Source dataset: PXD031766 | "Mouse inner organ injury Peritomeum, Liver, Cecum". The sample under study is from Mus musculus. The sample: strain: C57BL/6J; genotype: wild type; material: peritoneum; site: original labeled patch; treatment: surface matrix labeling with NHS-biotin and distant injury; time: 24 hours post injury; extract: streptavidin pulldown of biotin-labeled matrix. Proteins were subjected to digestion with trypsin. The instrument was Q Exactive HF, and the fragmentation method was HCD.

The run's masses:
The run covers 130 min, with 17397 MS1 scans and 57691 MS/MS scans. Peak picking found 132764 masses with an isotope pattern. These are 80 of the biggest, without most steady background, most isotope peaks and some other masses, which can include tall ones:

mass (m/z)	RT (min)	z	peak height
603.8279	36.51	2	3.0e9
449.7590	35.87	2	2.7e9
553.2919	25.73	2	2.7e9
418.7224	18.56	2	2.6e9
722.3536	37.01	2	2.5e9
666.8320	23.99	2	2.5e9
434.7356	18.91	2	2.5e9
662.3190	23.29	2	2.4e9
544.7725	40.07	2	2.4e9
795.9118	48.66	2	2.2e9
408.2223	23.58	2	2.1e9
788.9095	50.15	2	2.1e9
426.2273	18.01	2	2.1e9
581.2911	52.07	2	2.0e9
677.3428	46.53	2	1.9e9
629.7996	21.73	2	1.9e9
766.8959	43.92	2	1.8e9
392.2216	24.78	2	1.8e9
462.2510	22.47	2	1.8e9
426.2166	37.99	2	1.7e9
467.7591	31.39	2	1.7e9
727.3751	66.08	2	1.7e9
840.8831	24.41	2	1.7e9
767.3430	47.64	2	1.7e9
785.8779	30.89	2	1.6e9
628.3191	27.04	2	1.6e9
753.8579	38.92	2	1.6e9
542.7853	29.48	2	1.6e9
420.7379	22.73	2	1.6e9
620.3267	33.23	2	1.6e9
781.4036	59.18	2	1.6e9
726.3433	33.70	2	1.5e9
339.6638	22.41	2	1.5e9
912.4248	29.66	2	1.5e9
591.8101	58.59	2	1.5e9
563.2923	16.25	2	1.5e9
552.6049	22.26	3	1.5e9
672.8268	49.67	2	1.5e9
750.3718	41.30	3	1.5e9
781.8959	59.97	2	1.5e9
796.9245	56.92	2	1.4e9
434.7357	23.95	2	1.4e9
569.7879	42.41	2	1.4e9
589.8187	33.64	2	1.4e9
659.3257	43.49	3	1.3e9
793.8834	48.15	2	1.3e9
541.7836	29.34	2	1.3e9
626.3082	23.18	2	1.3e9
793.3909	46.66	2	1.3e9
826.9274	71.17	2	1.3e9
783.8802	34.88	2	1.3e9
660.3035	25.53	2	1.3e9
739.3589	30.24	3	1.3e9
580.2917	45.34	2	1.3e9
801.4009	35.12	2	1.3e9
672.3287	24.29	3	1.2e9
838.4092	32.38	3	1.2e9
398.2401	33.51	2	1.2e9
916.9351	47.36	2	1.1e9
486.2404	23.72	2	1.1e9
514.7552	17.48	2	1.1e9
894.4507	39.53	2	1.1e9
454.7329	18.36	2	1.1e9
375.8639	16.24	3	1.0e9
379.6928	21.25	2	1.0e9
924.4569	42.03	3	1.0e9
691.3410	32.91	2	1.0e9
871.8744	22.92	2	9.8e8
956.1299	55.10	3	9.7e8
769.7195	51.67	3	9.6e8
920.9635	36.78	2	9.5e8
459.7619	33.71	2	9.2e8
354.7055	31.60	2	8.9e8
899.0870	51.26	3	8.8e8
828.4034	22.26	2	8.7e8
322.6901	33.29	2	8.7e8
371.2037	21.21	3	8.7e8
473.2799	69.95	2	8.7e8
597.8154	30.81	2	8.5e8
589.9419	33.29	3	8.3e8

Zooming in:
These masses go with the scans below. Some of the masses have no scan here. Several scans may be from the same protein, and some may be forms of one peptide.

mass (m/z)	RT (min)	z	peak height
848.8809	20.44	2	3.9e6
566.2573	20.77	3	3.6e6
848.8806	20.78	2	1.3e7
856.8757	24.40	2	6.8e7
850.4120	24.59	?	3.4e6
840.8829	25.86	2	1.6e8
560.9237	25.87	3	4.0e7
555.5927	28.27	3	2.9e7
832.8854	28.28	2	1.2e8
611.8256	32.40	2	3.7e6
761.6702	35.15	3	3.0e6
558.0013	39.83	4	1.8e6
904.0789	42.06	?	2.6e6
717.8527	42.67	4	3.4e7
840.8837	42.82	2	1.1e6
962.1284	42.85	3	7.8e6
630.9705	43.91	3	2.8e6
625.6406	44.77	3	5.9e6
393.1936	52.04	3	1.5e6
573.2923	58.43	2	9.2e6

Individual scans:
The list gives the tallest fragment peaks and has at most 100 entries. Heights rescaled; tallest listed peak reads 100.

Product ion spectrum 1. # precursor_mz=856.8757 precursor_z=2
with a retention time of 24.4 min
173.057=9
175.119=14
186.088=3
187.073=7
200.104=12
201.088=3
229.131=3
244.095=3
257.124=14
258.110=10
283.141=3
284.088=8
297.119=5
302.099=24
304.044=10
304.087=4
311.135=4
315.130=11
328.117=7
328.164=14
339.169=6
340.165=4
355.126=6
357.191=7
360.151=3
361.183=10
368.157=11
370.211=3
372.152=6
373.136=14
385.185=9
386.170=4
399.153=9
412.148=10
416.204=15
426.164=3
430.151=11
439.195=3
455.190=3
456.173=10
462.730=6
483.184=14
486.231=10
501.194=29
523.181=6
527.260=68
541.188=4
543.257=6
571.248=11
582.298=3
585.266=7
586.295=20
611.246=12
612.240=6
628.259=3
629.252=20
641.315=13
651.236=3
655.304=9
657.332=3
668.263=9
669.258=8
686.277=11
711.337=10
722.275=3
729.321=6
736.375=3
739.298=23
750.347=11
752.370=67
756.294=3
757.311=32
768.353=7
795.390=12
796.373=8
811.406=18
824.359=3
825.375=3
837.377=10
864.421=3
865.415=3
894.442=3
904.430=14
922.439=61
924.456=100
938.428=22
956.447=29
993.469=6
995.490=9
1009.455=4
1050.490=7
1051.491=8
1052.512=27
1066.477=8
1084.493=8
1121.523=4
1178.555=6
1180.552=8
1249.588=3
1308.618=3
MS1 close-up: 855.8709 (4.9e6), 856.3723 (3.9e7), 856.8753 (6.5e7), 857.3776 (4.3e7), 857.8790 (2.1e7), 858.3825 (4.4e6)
Likeliest peptide: no reliable match

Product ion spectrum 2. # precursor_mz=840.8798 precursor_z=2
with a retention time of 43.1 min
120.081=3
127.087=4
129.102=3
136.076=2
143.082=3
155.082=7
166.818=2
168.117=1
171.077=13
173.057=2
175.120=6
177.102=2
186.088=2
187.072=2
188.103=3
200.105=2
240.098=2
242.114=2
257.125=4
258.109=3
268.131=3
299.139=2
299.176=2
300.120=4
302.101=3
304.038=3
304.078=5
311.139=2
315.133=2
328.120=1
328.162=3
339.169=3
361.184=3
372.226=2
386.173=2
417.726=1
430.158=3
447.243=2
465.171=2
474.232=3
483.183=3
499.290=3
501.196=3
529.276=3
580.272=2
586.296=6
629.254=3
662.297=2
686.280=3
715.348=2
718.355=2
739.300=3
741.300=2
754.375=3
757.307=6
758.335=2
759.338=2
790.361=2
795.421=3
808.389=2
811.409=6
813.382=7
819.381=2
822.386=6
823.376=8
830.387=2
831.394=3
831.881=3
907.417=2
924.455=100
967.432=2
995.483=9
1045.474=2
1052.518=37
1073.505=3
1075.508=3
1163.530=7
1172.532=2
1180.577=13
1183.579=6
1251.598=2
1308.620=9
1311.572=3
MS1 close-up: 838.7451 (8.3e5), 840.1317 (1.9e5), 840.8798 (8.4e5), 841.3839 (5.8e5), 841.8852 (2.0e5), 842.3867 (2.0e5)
Likeliest peptide: DGEAGAQGAP[+15.9949]GPAGPAGER (prob. 90%)
From: Collagen alpha-1(I) chain (Col1a1, P11087)
Peaks accounted for: 175.120 = y1 +R, 361.184 = y3 +GE, 529.276 = y5 +PA, 586.296 = y6 +G, 754.375 = y8 +PA, 811.409 = y9 +G, 924.455 = y10 +P[+15.9949], 995.483 = y11 +A, 1052.518 = y12 +G, 1180.577 = y13 +Q, 1251.598 = y14 +A, 1308.620 = y15 +G, 173.057 = b2 +DG, 302.101 = b3 +E, 430.158 = b5 +AG, 501.196 = b6 +A, 629.254 = b7 +Q, 686.280 = b8 +G, 757.307 = b9 +A, 907.417 = y10-NH3, 1163.530 = y13-NH3, 483.183 = b6-H2O, 739.300 = b9-H2O, 831.881 = parent-H2O 2+, 127.087 = internal-GP-CO, 143.082 = internal-P[+15.9949]G-CO, 155.082 = internal-GP, 171.077 = internal-P[+15.9949]G, 186.088 = internal-QG, 187.072 = internal-GE, 200.105 = internal-AQ, 240.098 = internal-GEA-H2O, 242.114 = internal-GAP[+15.9949], 257.125 = internal-GAQ, 258.109 = internal-GEA, 268.131 = internal-P[+15.9949]GP, 299.139 = internal-GAP[+15.9949]G, 315.133 = internal-GEAG, 328.162 = internal-AGAQ, 339.169 = internal-AP[+15.9949]GP

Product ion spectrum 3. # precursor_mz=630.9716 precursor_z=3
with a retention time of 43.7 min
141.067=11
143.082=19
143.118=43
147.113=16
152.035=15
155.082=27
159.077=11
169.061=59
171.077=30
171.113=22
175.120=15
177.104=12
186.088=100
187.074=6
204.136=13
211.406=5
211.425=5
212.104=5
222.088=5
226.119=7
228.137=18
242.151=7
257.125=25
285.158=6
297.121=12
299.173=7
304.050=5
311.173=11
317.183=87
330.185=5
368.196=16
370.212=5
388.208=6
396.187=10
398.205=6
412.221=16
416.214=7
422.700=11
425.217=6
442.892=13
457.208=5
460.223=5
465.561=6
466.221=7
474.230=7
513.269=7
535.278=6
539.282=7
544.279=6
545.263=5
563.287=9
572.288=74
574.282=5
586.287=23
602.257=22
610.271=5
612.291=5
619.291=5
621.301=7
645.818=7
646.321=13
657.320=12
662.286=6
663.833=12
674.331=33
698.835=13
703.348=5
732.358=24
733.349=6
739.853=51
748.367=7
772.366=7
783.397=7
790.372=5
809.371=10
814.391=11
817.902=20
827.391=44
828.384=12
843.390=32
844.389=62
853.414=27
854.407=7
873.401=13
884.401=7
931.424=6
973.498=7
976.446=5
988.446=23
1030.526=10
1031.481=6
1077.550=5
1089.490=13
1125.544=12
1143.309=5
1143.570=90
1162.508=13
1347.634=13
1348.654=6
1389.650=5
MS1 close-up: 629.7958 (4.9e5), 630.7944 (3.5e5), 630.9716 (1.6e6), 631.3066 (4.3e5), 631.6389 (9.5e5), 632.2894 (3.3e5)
Likeliest peptide: GQAGVMGFP[+15.9949]GP[+15.9949]KGTAGEP[+15.9949]GK (prob. 90%)
From: Collagen alpha-1(I) chain (Col1a1, P11087)
Peaks accounted for: 147.113 = y1 +K, 204.136 = y2 +G, 317.183 = y3 +P[+15.9949], 574.282 = y6 +AGE, 732.358 = y8 +GT, 973.498 = y10 +P[+15.9949]K, 1030.526 = y11 +G, 1143.570 = y12 +P[+15.9949], 572.288 = y12 2+, 645.818 = y13 2+ +F, 1347.634 = y14 +G, 674.331 = y14 2+, 739.853 = y15 2+ +M, 817.902 = y17 2+ +GV, 853.414 = y18 2+ +A, 186.088 = b2 +GQ, 257.125 = b3 +A, 1031.481 = b11, 844.389 = b18 2+, 299.173 = y3-H2O, 657.320 = y7-H2O, 1125.544 = y12-H2O, 563.287 = y12-H2O 2+, 809.371 = y17-NH3 2+, 169.061 = b2-NH3, 297.121 = b4-NH3, 396.187 = b5-NH3, 843.390 = b9-H2O, 141.067 = internal-GT-H2O, 143.082 = internal-P[+15.9949]G-CO, 159.077 = internal-GT, 171.077 = internal-P[+15.9949]G, 187.074 = internal-GE, 228.137 = internal-AGV, 242.151 = internal-P[+15.9949]K, 412.221 = internal-P[+15.9949]GP[+15.9949]K

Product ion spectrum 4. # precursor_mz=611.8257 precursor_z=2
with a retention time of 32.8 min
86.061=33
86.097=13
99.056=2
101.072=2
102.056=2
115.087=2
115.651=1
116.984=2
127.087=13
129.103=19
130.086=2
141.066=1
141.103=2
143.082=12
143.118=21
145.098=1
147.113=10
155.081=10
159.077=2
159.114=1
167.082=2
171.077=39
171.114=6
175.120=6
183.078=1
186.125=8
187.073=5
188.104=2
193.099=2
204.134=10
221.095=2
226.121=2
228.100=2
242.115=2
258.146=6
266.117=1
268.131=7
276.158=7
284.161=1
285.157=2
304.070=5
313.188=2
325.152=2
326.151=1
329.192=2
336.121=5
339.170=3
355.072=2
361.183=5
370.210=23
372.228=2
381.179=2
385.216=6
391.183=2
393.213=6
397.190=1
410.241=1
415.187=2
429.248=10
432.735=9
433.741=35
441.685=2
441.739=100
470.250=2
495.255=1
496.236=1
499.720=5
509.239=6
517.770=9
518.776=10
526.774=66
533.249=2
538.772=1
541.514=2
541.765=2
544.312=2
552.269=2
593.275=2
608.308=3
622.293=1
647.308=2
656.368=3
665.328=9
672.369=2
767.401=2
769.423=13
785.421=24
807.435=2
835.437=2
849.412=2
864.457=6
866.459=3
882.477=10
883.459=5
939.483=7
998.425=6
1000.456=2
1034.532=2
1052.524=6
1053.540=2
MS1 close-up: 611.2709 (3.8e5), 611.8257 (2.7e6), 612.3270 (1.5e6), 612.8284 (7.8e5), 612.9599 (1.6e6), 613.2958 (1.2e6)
Likeliest peptide: GLP[+15.9949]GPP[+15.9949]GAVGP[+15.9949]AGK (prob. 65%); or GLP[+15.9949]GP[+15.9949]P[+15.9949]GAVGPAGK (prob. 5%)
From: Collagen alpha-1(I) chain (Col1a1, P11087), if the peptide is right
Peaks accounted for under the best match: 147.113 = y1 +K, 204.134 = y2 +G, 544.312 = y6, 672.369 = y8 +GA, 785.421 = y9 +P[+15.9949], 393.213 = y9 2+, 882.477 = y10 +P, 441.739 = y10 2+, 939.483 = y11 +G, 470.250 = y11 2+, 526.774 = y12 2+ +P[+15.9949], 171.114 = b2 +GL, 284.161 = b3 +P[+15.9949], 608.308 = b7, 835.437 = b10 +AVG, 129.103 = y1-H2O, 130.086 = y1-NH3, 186.125 = y2-H2O, 258.146 = y3-NH3, 370.210 = y4-H2O, 143.118 = a2, 807.435 = a10, 127.087 = internal-GP-CO, 143.082 = internal-P[+15.9949]G-CO, 155.081 = internal-GP, 171.077 = internal-P[+15.9949]G, 242.115 = internal-P[+15.9949]GA, 268.131 = internal-P[+15.9949]GP, 285.157 = internal-GAVG, 325.152 = internal-GPP[+15.9949]G, 339.170 = internal-PP[+15.9949]GA, 381.179 = internal-P[+15.9949]GPP[+15.9949], 495.255 = internal-PP[+15.9949]GAVG, 509.239 = internal-P[+15.9949]GPP[+15.9949]GA, 86.097 = immonium L/I

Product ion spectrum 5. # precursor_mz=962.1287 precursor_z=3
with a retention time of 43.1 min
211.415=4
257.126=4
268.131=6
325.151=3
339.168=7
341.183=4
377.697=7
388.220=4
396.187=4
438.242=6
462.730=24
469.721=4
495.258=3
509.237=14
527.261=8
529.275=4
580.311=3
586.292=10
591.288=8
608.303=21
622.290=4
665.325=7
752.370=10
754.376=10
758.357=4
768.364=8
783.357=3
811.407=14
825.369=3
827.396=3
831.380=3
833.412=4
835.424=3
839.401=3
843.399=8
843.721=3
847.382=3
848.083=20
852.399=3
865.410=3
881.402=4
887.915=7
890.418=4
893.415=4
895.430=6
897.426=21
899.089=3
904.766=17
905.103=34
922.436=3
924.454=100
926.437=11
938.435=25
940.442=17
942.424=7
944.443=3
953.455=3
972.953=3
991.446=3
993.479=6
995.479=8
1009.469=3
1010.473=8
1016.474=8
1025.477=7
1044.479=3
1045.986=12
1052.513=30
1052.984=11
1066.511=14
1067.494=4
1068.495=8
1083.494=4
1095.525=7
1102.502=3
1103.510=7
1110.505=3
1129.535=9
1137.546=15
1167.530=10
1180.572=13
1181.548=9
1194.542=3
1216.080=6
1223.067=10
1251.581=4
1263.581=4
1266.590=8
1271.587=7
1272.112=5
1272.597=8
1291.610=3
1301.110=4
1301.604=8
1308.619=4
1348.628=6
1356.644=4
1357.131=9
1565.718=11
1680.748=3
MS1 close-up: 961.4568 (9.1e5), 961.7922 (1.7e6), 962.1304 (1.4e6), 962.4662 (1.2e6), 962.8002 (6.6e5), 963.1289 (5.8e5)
Compared with scan 2, the neutral mass is about 1203.62 Da heavier. The peaks in common include scan 2's y6, y8, y9, y10, y11, y12, y13 and y15.
Likeliest peptide: GLP[+15.9949]GP[+15.9949]P[+15.9949]GAVGPAGKDGEAGAQGAP[+15.9949]GPAGPAGER (prob. 70%)
From: Collagen alpha-1(I) chain (Col1a1, P11087), if the peptide is right
Peaks accounted for: 529.275 = y5, 586.292 = y6 +G, 754.376 = y8 +PA, 377.697 = y8 2+, 811.407 = y9 +G, 924.454 = y10 +P[+15.9949], 462.730 = y10 2+, 995.479 = y11 +A, 1052.513 = y12 +G, 1180.572 = y13 +Q, 1308.619 = y15 +GA, 1565.718 = y18 +GEA, 783.357 = y18 2+, 1680.748 = y19 +D, 1045.986 = y24 2+, 1095.525 = y25 2+ +V, 1216.080 = y28 2+ +P[+15.9949]GA, 1272.597 = y29 2+ +P[+15.9949], 1301.110 = y30 2+ +G, 341.183 = b4, 1291.610 = y15-NH3, 1263.581 = y29-H2O 2+, 1348.628 = y31-H2O 2+, 833.412 = b10-H2O, 396.187 = internal-P[+15.9949]GPAG, 1301.604 = y30 2+ isotope

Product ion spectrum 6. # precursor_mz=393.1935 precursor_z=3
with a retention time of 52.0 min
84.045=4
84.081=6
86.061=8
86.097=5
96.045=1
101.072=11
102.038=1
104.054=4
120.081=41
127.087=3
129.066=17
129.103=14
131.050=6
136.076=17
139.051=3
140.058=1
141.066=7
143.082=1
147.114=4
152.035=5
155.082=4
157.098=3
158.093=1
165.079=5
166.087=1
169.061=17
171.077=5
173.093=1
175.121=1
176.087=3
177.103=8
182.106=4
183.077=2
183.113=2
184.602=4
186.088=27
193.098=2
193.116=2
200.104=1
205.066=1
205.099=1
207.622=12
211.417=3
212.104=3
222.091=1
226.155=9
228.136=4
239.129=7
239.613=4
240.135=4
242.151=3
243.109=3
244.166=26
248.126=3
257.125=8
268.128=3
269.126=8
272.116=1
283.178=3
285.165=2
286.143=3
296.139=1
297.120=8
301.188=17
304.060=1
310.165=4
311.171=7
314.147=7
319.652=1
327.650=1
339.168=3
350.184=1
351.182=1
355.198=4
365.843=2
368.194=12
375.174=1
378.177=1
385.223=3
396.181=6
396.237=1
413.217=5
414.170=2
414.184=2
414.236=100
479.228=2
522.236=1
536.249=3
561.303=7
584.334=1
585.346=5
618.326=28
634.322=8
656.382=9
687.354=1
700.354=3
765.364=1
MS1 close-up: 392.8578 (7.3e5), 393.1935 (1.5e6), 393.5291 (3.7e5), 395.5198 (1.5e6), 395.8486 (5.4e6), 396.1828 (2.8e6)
Compared with scan 3, this peptide measures about 713.33 Da lighter. Recurring here: scan 3's b2, b3 and y1.
Likeliest peptide: GQAGVM[+15.9949]GFP[+15.9949]GPK (prob. 90%)
From: Collagen alpha-1(I) chain (Col1a1, P11087)
Peaks accounted for: 147.114 = y1 +K, 244.166 = y2 +P, 301.188 = y3 +G, 414.236 = y4 +P[+15.9949], 207.622 = y4 2+, 561.303 = y5 +F, 618.326 = y6 +G, 765.364 = y7 +M[+15.9949], 186.088 = b2 +GQ, 257.125 = b3 +A, 314.147 = b4 +G, 413.217 = b5 +V, 129.103 = y1-H2O, 226.155 = y2-H2O, 283.178 = y3-H2O, 169.061 = b2-NH3, 296.139 = b4-H2O, 297.120 = b4-NH3, 158.093 = a2, 385.223 = a5, 127.087 = internal-GP-CO, 129.066 = internal-AG, 143.082 = internal-P[+15.9949]G-CO, 155.082 = internal-GP, 157.098 = internal-GV, 171.077 = internal-P[+15.9949]G, 177.103 = internal-GF-CO, 200.104 = internal-QA, 205.066 = internal-M[+15.9949]G, 205.099 = internal-GF, 228.136 = internal-AGV, 268.128 = internal-P[+15.9949]GP, 375.174 = internal-AGVM[+15.9949], 84.045 = immonium Q-NH3, 84.081 = immonium K-NH3, 101.072 = immonium Q, 104.054 = immonium M, 120.081 = immonium F

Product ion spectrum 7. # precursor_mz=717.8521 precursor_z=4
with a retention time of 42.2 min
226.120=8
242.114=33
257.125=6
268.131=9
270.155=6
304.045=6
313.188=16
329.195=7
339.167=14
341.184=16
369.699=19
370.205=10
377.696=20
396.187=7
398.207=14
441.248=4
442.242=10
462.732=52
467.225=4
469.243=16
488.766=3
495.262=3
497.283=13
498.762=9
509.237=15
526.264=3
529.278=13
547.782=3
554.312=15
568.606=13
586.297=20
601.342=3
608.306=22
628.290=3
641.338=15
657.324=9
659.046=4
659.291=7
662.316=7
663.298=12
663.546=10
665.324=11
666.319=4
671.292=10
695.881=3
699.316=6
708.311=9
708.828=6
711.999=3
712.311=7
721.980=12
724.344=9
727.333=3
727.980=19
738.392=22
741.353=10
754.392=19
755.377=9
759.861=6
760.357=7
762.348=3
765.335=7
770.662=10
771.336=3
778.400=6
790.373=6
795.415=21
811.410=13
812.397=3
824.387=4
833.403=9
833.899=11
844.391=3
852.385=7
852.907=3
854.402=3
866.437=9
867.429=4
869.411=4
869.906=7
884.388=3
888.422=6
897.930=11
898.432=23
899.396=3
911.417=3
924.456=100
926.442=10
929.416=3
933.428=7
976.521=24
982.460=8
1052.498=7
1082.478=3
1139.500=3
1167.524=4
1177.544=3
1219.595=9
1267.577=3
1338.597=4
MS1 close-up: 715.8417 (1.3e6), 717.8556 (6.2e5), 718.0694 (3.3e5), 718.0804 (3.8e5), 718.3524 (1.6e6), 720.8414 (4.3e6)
Likeliest peptide: GLP[+15.9949]GPP[+15.9949]GAVGPAGKDGEAGAQGAP[+15.9949]GPAGPAGER (prob. 35%)
From: Collagen alpha-1(I) chain (Col1a1, P11087), if the peptide is right
Peaks accounted for: 529.278 = y5, 586.297 = y6 +G, 657.324 = y7 +A, 754.392 = y8 +P, 377.696 = y8 2+, 811.410 = y9 +G, 924.456 = y10 +P[+15.9949], 462.732 = y10 2+, 1052.498 = y12 +GA, 933.428 = y21 2+, 341.184 = b4, 608.306 = b7 +PP[+15.9949]G, 778.400 = b9 +AV, 313.188 = a4, 226.120 = internal-GPA, 242.114 = internal-P[+15.9949]GA, 257.125 = internal-GAQ, 268.131 = internal-P[+15.9949]GP, 339.167 = internal-PP[+15.9949]GA, 396.187 = internal-P[+15.9949]GPAG, 398.207 = internal-P[+15.9949]GAVG, 469.243 = internal-PAGKD, 509.237 = internal-P[+15.9949]GPP[+15.9949]GA, 526.264 = internal-PAGKDG

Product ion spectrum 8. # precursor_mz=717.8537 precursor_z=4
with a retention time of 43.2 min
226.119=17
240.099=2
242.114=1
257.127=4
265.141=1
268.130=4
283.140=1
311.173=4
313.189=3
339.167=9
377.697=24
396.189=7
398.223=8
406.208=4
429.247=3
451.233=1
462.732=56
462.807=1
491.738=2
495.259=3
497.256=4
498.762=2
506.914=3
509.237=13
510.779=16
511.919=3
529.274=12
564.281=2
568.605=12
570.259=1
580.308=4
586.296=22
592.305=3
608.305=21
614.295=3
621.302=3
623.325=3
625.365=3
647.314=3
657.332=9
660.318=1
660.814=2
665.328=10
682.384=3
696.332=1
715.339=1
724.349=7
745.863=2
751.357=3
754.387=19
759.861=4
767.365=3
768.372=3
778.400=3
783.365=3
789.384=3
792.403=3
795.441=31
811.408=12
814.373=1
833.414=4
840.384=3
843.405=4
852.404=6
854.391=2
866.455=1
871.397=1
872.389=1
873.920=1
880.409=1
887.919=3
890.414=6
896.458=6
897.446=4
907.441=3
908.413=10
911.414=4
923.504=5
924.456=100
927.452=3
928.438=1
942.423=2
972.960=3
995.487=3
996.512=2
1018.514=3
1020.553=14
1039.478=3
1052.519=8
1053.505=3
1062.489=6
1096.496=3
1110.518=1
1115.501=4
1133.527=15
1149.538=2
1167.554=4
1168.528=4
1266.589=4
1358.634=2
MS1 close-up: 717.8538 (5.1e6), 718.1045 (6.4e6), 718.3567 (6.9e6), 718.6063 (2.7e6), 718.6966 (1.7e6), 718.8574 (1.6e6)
Likeliest peptide: no confident match

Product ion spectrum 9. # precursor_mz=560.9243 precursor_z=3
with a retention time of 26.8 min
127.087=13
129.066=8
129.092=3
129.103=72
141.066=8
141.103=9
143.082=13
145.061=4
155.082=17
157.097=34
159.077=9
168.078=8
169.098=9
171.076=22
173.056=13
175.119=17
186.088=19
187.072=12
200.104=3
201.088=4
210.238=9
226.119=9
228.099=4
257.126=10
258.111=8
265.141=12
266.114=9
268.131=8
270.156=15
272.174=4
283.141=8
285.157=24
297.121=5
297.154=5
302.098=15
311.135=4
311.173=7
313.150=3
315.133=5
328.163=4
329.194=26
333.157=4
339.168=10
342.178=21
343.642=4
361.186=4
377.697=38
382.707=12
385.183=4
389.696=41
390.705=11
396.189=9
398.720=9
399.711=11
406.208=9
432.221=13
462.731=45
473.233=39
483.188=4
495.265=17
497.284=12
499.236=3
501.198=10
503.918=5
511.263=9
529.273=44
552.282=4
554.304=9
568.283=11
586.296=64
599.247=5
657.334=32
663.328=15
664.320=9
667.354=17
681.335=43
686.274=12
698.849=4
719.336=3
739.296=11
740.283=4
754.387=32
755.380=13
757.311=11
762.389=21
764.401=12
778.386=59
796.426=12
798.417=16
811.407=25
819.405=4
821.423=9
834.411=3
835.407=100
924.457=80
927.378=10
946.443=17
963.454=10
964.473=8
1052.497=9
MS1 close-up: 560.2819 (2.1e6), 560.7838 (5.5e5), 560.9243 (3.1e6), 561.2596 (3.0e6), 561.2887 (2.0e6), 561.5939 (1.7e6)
Same neutral mass as scan 2, at another charge, but 16 min earlier. The peaks in common include that scan's b9, y1, y3, y5, y6, y8, y9 and y10.
Likeliest peptide: DGEAGAQGAP[+15.9949]GPAGPAGER (prob. 90%)
From: Collagen alpha-1(I) chain (Col1a1, P11087)
Peaks accounted for: 175.119 = y1 +R, 361.186 = y3 +GE, 432.221 = y4 +A, 529.273 = y5 +P, 265.141 = y5 2+, 586.296 = y6 +G, 657.334 = y7 +A, 754.387 = y8 +P, 377.697 = y8 2+, 811.407 = y9 +G, 406.208 = y9 2+, 924.457 = y10 +P[+15.9949], 462.731 = y10 2+, 173.056 = b2 +DG, 302.098 = b3 +E, 501.198 = b6 +AGA, 686.274 = b8 +QG, 757.311 = b9 +A, 927.378 = b11 +P[+15.9949]G, 511.263 = y5-H2O, 568.283 = y6-H2O, 681.335 = y16-H2O 2+, 483.188 = b6-H2O, 739.296 = b9-H2O, 740.283 = b9-NH3, 145.061 = a2, 200.104 = internal-AGA, 226.119 = internal-GPA, 257.126 = internal-GAQ, 258.111 = internal-GEA, 268.131 = internal-P[+15.9949]GP, 283.141 = internal-GPAG, 297.154 = internal-AGPA, 315.133 = internal-GEAG, 328.163 = internal-AGAQ, 339.168 = internal-AP[+15.9949]GP, 396.189 = internal-P[+15.9949]GPAG

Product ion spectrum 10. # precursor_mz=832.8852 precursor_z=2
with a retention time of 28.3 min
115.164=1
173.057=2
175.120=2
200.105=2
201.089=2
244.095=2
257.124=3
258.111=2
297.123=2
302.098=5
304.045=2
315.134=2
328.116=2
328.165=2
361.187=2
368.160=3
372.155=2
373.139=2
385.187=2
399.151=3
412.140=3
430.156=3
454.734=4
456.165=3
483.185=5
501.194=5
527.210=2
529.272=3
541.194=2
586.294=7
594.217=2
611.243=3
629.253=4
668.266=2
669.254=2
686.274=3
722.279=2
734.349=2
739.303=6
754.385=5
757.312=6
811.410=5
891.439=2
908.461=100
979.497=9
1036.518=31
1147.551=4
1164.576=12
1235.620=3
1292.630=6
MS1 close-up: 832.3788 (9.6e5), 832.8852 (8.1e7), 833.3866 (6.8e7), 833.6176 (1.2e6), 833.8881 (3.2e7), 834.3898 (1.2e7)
Relative to scan 2, the neutral mass is about 15.99 Da lighter. Shared peaks include scan 2's b8, b9, y1, y3, y5, y6, y8 and y9. Shifted by that mass: scan 2's y10 to 908.461, y11 to 979.497, y12 to 1036.518, y13 to 1164.576, y14 to 1235.620.
Likeliest peptide: DGEAGAQGAPGPAGPAGER (prob. 99%)
From: Collagen alpha-1(I) chain (Col1a1, P11087)
Peaks accounted for: 175.120 = y1 +R, 361.187 = y3 +GE, 529.272 = y5 +PA, 586.294 = y6 +G, 754.385 = y8 +PA, 811.410 = y9 +G, 908.461 = y10 +P, 454.734 = y10 2+, 979.497 = y11 +A, 1036.518 = y12 +G, 1164.576 = y13 +Q, 1235.620 = y14 +A, 1292.630 = y15 +G, 173.057 = b2 +DG, 302.098 = b3 +E, 373.139 = b4 +A, 430.156 = b5 +G, 501.194 = b6 +A, 629.253 = b7 +Q, 686.274 = b8 +G, 757.312 = b9 +A, 891.439 = y10-NH3, 1147.551 = y13-NH3, 483.185 = b6-H2O, 611.243 = b7-H2O, 668.266 = b8-H2O, 669.254 = b8-NH3, 739.303 = b9-H2O, 200.105 = internal-AQ, 201.089 = internal-EA, 257.124 = internal-GAQ

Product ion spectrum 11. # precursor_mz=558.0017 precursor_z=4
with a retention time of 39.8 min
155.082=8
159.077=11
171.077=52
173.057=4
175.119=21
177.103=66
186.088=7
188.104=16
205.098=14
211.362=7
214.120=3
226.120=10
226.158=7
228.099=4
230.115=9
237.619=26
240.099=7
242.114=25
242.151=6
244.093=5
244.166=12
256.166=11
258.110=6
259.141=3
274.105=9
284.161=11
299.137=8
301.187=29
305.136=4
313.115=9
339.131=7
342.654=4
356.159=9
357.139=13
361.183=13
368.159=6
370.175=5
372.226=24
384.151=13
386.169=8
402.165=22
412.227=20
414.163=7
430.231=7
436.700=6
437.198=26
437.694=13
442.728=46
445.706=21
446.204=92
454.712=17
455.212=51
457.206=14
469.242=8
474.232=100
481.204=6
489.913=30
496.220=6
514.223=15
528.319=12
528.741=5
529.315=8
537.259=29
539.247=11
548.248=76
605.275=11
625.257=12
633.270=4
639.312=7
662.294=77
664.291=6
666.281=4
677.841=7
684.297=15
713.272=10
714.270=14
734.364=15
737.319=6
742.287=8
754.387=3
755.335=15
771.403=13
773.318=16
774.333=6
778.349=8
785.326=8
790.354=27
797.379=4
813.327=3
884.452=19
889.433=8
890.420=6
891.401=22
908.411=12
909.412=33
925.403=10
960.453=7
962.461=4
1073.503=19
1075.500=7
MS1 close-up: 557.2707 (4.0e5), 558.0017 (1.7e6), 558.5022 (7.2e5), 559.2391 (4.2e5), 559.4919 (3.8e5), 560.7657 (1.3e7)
Likeliest peptide: GDTGAP[+15.9949]GAP[+15.9949]GSQGAP[+15.9949]GLQGMP[+15.9949]GER (prob. 70%)
From: Collagen alpha-1(I) chain (Col1a1, P11087), if the peptide is right
Peaks accounted for: 175.119 = y1 +R, 361.183 = y3 +GE, 474.232 = y4 +P[+15.9949], 237.619 = y4 2+, 605.275 = y5 +M, 662.294 = y6 +G, 790.354 = y7 +Q, 960.453 = y9 +GL, 1073.503 = y10 +P[+15.9949], 537.259 = y10 2+, 173.057 = b2 +GD, 274.105 = b3 +T, 402.165 = b5 +GA, 813.327 = b10, 457.206 = y4-NH3, 773.318 = y7-NH3, 528.741 = y10-NH3 2+, 313.115 = b4-H2O, 384.151 = b5-H2O, 625.257 = b8-H2O, 230.115 = internal-TGA, 240.099 = internal-P[+15.9949]GS-H2O, 242.114 = internal-GAP[+15.9949], 258.110 = internal-P[+15.9949]GS, 284.161 = internal-P[+15.9949]GL, 299.137 = internal-GAP[+15.9949]G, 370.175 = internal-QGAP[+15.9949], 386.169 = internal-P[+15.9949]GSQ, 469.242 = internal-P[+15.9949]GLQG, 514.223 = internal-P[+15.9949]GSQGA

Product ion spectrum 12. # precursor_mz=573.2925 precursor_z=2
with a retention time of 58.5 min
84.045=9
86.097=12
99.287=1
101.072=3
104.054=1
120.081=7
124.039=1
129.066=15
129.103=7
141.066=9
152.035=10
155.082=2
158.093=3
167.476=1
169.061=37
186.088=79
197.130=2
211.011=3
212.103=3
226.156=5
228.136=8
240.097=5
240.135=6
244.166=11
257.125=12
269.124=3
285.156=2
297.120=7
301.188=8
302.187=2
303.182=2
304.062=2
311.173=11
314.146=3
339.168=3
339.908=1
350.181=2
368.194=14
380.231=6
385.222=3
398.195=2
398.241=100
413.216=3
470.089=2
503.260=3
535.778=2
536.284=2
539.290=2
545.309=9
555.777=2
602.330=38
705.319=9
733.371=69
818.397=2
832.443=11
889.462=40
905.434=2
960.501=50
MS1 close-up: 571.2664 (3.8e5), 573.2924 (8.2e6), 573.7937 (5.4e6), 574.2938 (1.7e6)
Against scan 6, this peptide measures about 31.99 Da lighter. Recurring here: that scan's b2, b3, b4, b5, y2 and y3. Moved by the same mass: scan 6's y7 to 733.371.
Likeliest peptide: GQAGVMGFPGPK (prob. 99%)
From: Collagen alpha-1(I) chain (Col1a1, P11087)
Peaks accounted for: 244.166 = y2 +PK, 301.188 = y3 +G, 398.241 = y4 +P, 545.309 = y5 +F, 602.330 = y6 +G, 733.371 = y7 +M, 832.443 = y8 +V, 889.462 = y9 +G, 960.501 = y10 +A, 186.088 = b2 +GQ, 257.125 = b3 +A, 314.146 = b4 +G, 413.216 = b5 +V, 129.103 = y1-H2O, 226.156 = y2-H2O, 380.231 = y4-H2O, 169.061 = b2-NH3, 240.097 = b3-NH3, 297.120 = b4-NH3, 158.093 = a2, 385.222 = a5, 129.066 = internal-AG, 155.082 = internal-PG, 228.136 = internal-AGV, 84.045 = immonium Q-NH3, 101.072 = immonium Q, 104.054 = immonium M, 120.081 = immonium F
Probably co-isolated: QISNLQQSISDAEQR/3 at m/z 572.95, with 503.260 = y4, 705.319 = y6, 818.397 = y7, 905.434 = y8

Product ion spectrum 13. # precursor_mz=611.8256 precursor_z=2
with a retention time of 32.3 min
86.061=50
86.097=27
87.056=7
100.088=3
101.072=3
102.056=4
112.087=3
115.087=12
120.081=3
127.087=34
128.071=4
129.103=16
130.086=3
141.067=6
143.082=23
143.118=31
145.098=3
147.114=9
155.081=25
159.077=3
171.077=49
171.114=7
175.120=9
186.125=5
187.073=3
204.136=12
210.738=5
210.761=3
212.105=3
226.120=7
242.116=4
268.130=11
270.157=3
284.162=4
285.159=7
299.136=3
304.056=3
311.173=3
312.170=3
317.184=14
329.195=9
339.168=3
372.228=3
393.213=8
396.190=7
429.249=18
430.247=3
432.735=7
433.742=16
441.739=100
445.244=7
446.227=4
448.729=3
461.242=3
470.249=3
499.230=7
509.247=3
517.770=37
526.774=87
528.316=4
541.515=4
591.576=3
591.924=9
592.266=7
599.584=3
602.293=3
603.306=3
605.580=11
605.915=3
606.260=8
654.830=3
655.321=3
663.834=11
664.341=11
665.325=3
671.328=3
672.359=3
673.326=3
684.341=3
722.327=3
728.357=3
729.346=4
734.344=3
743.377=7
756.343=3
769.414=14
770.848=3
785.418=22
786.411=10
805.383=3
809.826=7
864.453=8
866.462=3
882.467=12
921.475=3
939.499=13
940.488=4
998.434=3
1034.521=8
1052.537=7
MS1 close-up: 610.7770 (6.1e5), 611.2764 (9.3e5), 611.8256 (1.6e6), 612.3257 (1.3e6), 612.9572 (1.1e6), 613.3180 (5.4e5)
Likeliest peptide: GLP[+15.9949]GP[+15.9949]P[+15.9949]GAVGPAGK (prob. 60%); or GLP[+15.9949]GPP[+15.9949]GAVGP[+15.9949]AGK (prob. 10%)
From: Collagen alpha-1(I) chain (Col1a1, P11087), if the peptide is right
Peaks accounted for under the best match: 147.114 = y1 +K, 204.136 = y2 +G, 372.228 = y4 +PA, 429.249 = y5 +G, 528.316 = y6 +V, 769.414 = y9 +P[+15.9949]GA, 882.467 = y10 +P[+15.9949], 441.739 = y10 2+, 939.499 = y11 +G, 470.249 = y11 2+, 1052.537 = y12 +P[+15.9949], 526.774 = y12 2+, 171.114 = b2 +GL, 284.162 = b3 +P[+15.9949], 129.103 = y1-H2O, 130.086 = y1-NH3, 186.125 = y2-H2O, 143.118 = a2, 603.306 = parent-NH3 2+, 226.120 = internal-GPA, 242.116 = internal-P[+15.9949]GA, 285.159 = internal-GAVG, 86.097 = immonium L/I

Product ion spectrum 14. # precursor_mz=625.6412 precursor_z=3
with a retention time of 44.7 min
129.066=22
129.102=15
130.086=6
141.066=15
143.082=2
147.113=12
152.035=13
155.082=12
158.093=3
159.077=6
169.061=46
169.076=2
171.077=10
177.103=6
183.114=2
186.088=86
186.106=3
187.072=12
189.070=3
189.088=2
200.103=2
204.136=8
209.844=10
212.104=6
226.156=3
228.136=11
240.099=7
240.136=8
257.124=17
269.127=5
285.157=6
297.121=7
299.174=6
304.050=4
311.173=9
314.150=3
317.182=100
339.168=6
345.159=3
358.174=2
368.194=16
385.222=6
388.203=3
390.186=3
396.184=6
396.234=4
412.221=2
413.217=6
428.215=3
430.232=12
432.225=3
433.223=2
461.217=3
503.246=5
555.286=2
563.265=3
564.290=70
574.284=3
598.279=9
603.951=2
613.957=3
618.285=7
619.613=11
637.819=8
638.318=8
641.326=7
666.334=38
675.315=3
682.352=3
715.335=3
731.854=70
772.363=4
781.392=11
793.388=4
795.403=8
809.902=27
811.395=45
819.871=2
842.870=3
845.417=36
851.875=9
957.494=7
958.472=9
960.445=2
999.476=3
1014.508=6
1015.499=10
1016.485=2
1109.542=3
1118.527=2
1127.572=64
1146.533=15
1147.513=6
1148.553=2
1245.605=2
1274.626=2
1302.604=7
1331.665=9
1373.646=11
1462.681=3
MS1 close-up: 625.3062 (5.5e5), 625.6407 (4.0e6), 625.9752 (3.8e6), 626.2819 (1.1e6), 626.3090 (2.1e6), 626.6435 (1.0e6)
Relative to scan 3, this peptide measures about 15.99 Da lighter. Shared peaks include scan 3's b2, b3, y1, y2, y3 and y6. Moved by the same mass, divided by the ion's charge: scan 3's y10 to 957.494, y12 to 1127.572, y12 2+ to 564.290, y13 2+ to 637.819, y14 to 1331.665.
Likeliest peptide: GQAGVMGFP[+15.9949]GPKGTAGEP[+15.9949]GK (prob. 75%)
From: Collagen alpha-1(I) chain (Col1a1, P11087), if the peptide is right
Peaks accounted for: 147.113 = y1 +K, 204.136 = y2 +G, 317.182 = y3 +P[+15.9949], 503.246 = y5 +GE, 574.284 = y6 +A, 957.494 = y10, 1014.508 = y11 +G, 1127.572 = y12 +P[+15.9949], 564.290 = y12 2+, 1274.626 = y13 +F, 637.819 = y13 2+, 1331.665 = y14 +G, 666.334 = y14 2+, 1462.681 = y15 +M, 731.854 = y15 2+, 781.392 = y16 2+ +V, 809.902 = y17 2+ +G, 845.417 = y18 2+ +A, 186.088 = b2 +GQ, 257.124 = b3 +A, 314.150 = b4 +G, 413.217 = b5 +V, 129.102 = y1-H2O, 130.086 = y1-NH3, 299.174 = y3-H2O, 428.215 = y4-H2O, 1109.542 = y12-H2O, 555.286 = y12-H2O 2+, 169.061 = b2-NH3, 240.099 = b3-NH3, 297.121 = b4-NH3, 396.184 = b5-NH3, 158.093 = a2, 385.222 = a5, 129.066 = internal-AG, 141.066 = internal-GT-H2O, 143.082 = internal-P[+15.9949]G-CO, 155.082 = internal-GP, 159.077 = internal-GT, 171.077 = internal-P[+15.9949]G, 187.072 = internal-GE, 189.070 = internal-MG, 200.103 = internal-QA, 226.156 = internal-PK, 228.136 = internal-AGV, 345.159 = internal-GVMG, 638.318 = y13 2+ isotope

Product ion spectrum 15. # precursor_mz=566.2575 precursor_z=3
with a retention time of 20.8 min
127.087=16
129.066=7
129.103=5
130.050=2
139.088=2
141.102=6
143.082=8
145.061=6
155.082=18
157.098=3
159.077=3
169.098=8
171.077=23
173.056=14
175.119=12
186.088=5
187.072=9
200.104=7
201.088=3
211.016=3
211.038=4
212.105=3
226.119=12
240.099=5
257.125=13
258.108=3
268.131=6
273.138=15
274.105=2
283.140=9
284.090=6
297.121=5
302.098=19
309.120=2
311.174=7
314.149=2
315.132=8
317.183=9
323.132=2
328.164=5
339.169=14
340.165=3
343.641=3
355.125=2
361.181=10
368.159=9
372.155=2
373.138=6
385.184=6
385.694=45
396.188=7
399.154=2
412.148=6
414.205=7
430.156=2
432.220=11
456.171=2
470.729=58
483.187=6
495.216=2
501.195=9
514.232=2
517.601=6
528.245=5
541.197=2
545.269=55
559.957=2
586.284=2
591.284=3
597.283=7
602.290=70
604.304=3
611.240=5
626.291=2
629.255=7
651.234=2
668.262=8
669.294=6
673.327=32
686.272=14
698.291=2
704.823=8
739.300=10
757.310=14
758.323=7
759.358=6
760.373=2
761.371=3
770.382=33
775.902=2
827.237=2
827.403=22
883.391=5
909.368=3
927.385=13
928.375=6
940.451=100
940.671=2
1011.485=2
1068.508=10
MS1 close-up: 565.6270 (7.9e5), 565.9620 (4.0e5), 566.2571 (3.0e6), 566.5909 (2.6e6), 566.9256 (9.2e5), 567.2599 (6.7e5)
Relative to scan 9, this peptide measures about 16.00 Da heavier. Shared peaks include that scan's b3, b6, b8, b9, b11, y1, y3 and y4. Shifted by that mass, divided by the ion's charge: scan 9's y5 to 545.269, y5 2+ to 273.138, y6 to 602.290, y7 to 673.327, y8 to 770.382.
Likeliest peptide: DGEAGAQGAP[+15.9949]GPAGP[+15.9949]AGER (prob. 90%)
From: Collagen alpha-1(I) chain (Col1a1, P11087)
Peaks accounted for: 175.119 = y1 +R, 361.181 = y3 +GE, 432.220 = y4 +A, 545.269 = y5 +P[+15.9949], 273.138 = y5 2+, 602.290 = y6 +G, 673.327 = y7 +A, 770.382 = y8 +P, 385.694 = y8 2+, 827.403 = y9 +G, 414.205 = y9 2+, 940.451 = y10 +P[+15.9949], 470.729 = y10 2+, 1011.485 = y11 +A, 1068.508 = y12 +G, 173.056 = b2 +DG, 302.098 = b3 +E, 373.138 = b4 +A, 430.156 = b5 +G, 501.195 = b6 +A, 629.255 = b7 +Q, 686.272 = b8 +G, 757.310 = b9 +A, 927.385 = b11 +P[+15.9949]G, 528.245 = y5-NH3, 328.164 = y7-H2O 2+, 284.090 = b3-H2O, 355.125 = b4-H2O, 412.148 = b5-H2O, 483.187 = b6-H2O, 611.240 = b7-H2O, 668.262 = b8-H2O, 739.300 = b9-H2O, 909.368 = b11-H2O, 145.061 = a2, 274.105 = a3, 127.087 = internal-GP-CO, 129.066 = internal-AG, 141.102 = internal-PA-CO, 143.082 = internal-P[+15.9949]G-CO, 155.082 = internal-GP, 159.077 = internal-GE-CO, 169.098 = internal-PA, 171.077 = internal-P[+15.9949]G, 186.088 = internal-QG, 187.072 = internal-GE, 200.104 = internal-AQ, 201.088 = internal-EA, 226.119 = internal-GPA, 240.099 = internal-GEA-H2O, 257.125 = internal-GAQ, 258.108 = internal-GEA, 268.131 = internal-P[+15.9949]GP, 283.140 = internal-GPAG, 314.149 = internal-GAQG, 315.132 = internal-GEAG, 339.169 = internal-AP[+15.9949]GP, 396.188 = internal-P[+15.9949]GPAG

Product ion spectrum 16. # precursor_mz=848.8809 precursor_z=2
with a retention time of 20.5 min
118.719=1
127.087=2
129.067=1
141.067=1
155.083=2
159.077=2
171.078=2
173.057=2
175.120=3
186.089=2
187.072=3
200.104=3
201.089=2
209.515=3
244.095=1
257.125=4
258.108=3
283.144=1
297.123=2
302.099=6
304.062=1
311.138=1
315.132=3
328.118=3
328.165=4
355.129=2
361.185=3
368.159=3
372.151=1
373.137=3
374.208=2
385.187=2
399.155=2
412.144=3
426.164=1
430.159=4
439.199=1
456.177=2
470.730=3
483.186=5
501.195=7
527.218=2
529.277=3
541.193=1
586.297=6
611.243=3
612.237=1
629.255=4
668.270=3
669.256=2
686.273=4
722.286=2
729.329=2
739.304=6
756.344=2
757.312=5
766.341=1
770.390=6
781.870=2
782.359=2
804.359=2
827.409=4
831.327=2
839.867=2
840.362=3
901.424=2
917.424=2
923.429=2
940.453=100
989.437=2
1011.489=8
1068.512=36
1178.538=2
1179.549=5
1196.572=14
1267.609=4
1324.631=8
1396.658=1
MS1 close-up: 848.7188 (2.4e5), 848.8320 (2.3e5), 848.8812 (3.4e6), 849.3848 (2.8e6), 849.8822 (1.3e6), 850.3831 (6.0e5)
Same neutral mass as scan 15, in a different charge state and at about the same time. A modification may sit on another residue here, which would move the fragments between the two sites. Recurring here: scan 15's y1, y3, y8, y9, y10, y10 2+, y11 and y12.
Likeliest peptide: DGEAGAQGAP[+15.9949]GP[+15.9949]AGPAGER (prob. 75%)
From: Collagen alpha-1(I) chain (Col1a1, P11087), if the peptide is right
Peaks accounted for: 175.120 = y1 +R, 361.185 = y3 +GE, 529.277 = y5 +PA, 586.297 = y6 +G, 770.390 = y8 +P[+15.9949]A, 827.409 = y9 +G, 940.453 = y10 +P[+15.9949], 470.730 = y10 2+, 1011.489 = y11 +A, 1068.512 = y12 +G, 1196.572 = y13 +Q, 1267.609 = y14 +A, 1324.631 = y15 +G, 173.057 = b2 +DG, 302.099 = b3 +E, 373.137 = b4 +A, 430.159 = b5 +G, 501.195 = b6 +A, 629.255 = b7 +Q, 686.273 = b8 +G, 757.312 = b9 +A, 923.429 = y10-NH3, 1179.549 = y13-NH3, 782.359 = y18-H2O 2+, 355.129 = b4-H2O, 412.144 = b5-H2O, 483.186 = b6-H2O, 611.243 = b7-H2O, 668.270 = b8-H2O, 669.256 = b8-NH3, 739.304 = b9-H2O, 127.087 = internal-GP-CO, 129.067 = internal-AG, 155.083 = internal-GP, 159.077 = internal-GE-CO, 171.078 = internal-P[+15.9949]G, 186.089 = internal-QG, 187.072 = internal-GE, 200.104 = internal-AQ, 201.089 = internal-EA, 257.125 = internal-GAQ, 258.108 = internal-GEA, 283.144 = internal-GPAG, 315.132 = internal-GEAG, 328.165 = internal-AGAQ

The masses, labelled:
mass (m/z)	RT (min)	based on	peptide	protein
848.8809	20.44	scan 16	DGEAGAQGAP[+15.9949]GP[+15.9949]AGPAGER (uncertain)	Col1a1, if the peptide is right
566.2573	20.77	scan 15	DGEAGAQGAP[+15.9949]GPAGP[+15.9949]AGER	Col1a1
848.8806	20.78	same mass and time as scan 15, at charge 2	DGEAGAQGAP[+15.9949]GPAGP[+15.9949]AGER	Col1a1
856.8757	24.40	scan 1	unlabelled	-
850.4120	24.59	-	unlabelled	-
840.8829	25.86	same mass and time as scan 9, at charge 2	DGEAGAQGAP[+15.9949]GPAGPAGER	Col1a1
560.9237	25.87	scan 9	DGEAGAQGAP[+15.9949]GPAGPAGER	Col1a1
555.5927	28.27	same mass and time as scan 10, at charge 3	DGEAGAQGAPGPAGPAGER	Col1a1
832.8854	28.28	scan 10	DGEAGAQGAPGPAGPAGER	Col1a1
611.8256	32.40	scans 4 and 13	GLP[+15.9949]GPP[+15.9949]GAVGP[+15.9949]AGK (uncertain)	Col1a1, if the peptide is right
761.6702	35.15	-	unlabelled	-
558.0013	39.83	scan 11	GDTGAP[+15.9949]GAP[+15.9949]GSQGAP[+15.9949]GLQGMP[+15.9949]GER (uncertain)	Col1a1, if the peptide is right
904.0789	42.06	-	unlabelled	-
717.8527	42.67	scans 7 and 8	GLP[+15.9949]GPP[+15.9949]GAVGPAGKDGEAGAQGAP[+15.9949]GPAGPAGER (only a guess)	Col1a1, if the peptide is right
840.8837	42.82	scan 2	DGEAGAQGAP[+15.9949]GPAGPAGER	Col1a1
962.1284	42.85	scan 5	GLP[+15.9949]GP[+15.9949]P[+15.9949]GAVGPAGKDGEAGAQGAP[+15.9949]GPAGPAGER (uncertain)	Col1a1, if the peptide is right
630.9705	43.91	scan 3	GQAGVMGFP[+15.9949]GP[+15.9949]KGTAGEP[+15.9949]GK	Col1a1
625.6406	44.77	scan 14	GQAGVMGFP[+15.9949]GPKGTAGEP[+15.9949]GK (uncertain)	Col1a1, if the peptide is right
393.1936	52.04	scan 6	GQAGVM[+15.9949]GFP[+15.9949]GPK	Col1a1
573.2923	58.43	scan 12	GQAGVMGFPGPK	Col1a1

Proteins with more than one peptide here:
- Scans 2, 3, 6, 9, 10, 12 and 15: 3 peptides of Collagen alpha-1(I) chain (Col1a1, P11087). These scans cover residues 564-583 and 602-620 of its 1453 residues. Scans 4, 5, 7, 11, 13, 14 and 16 may belong here too.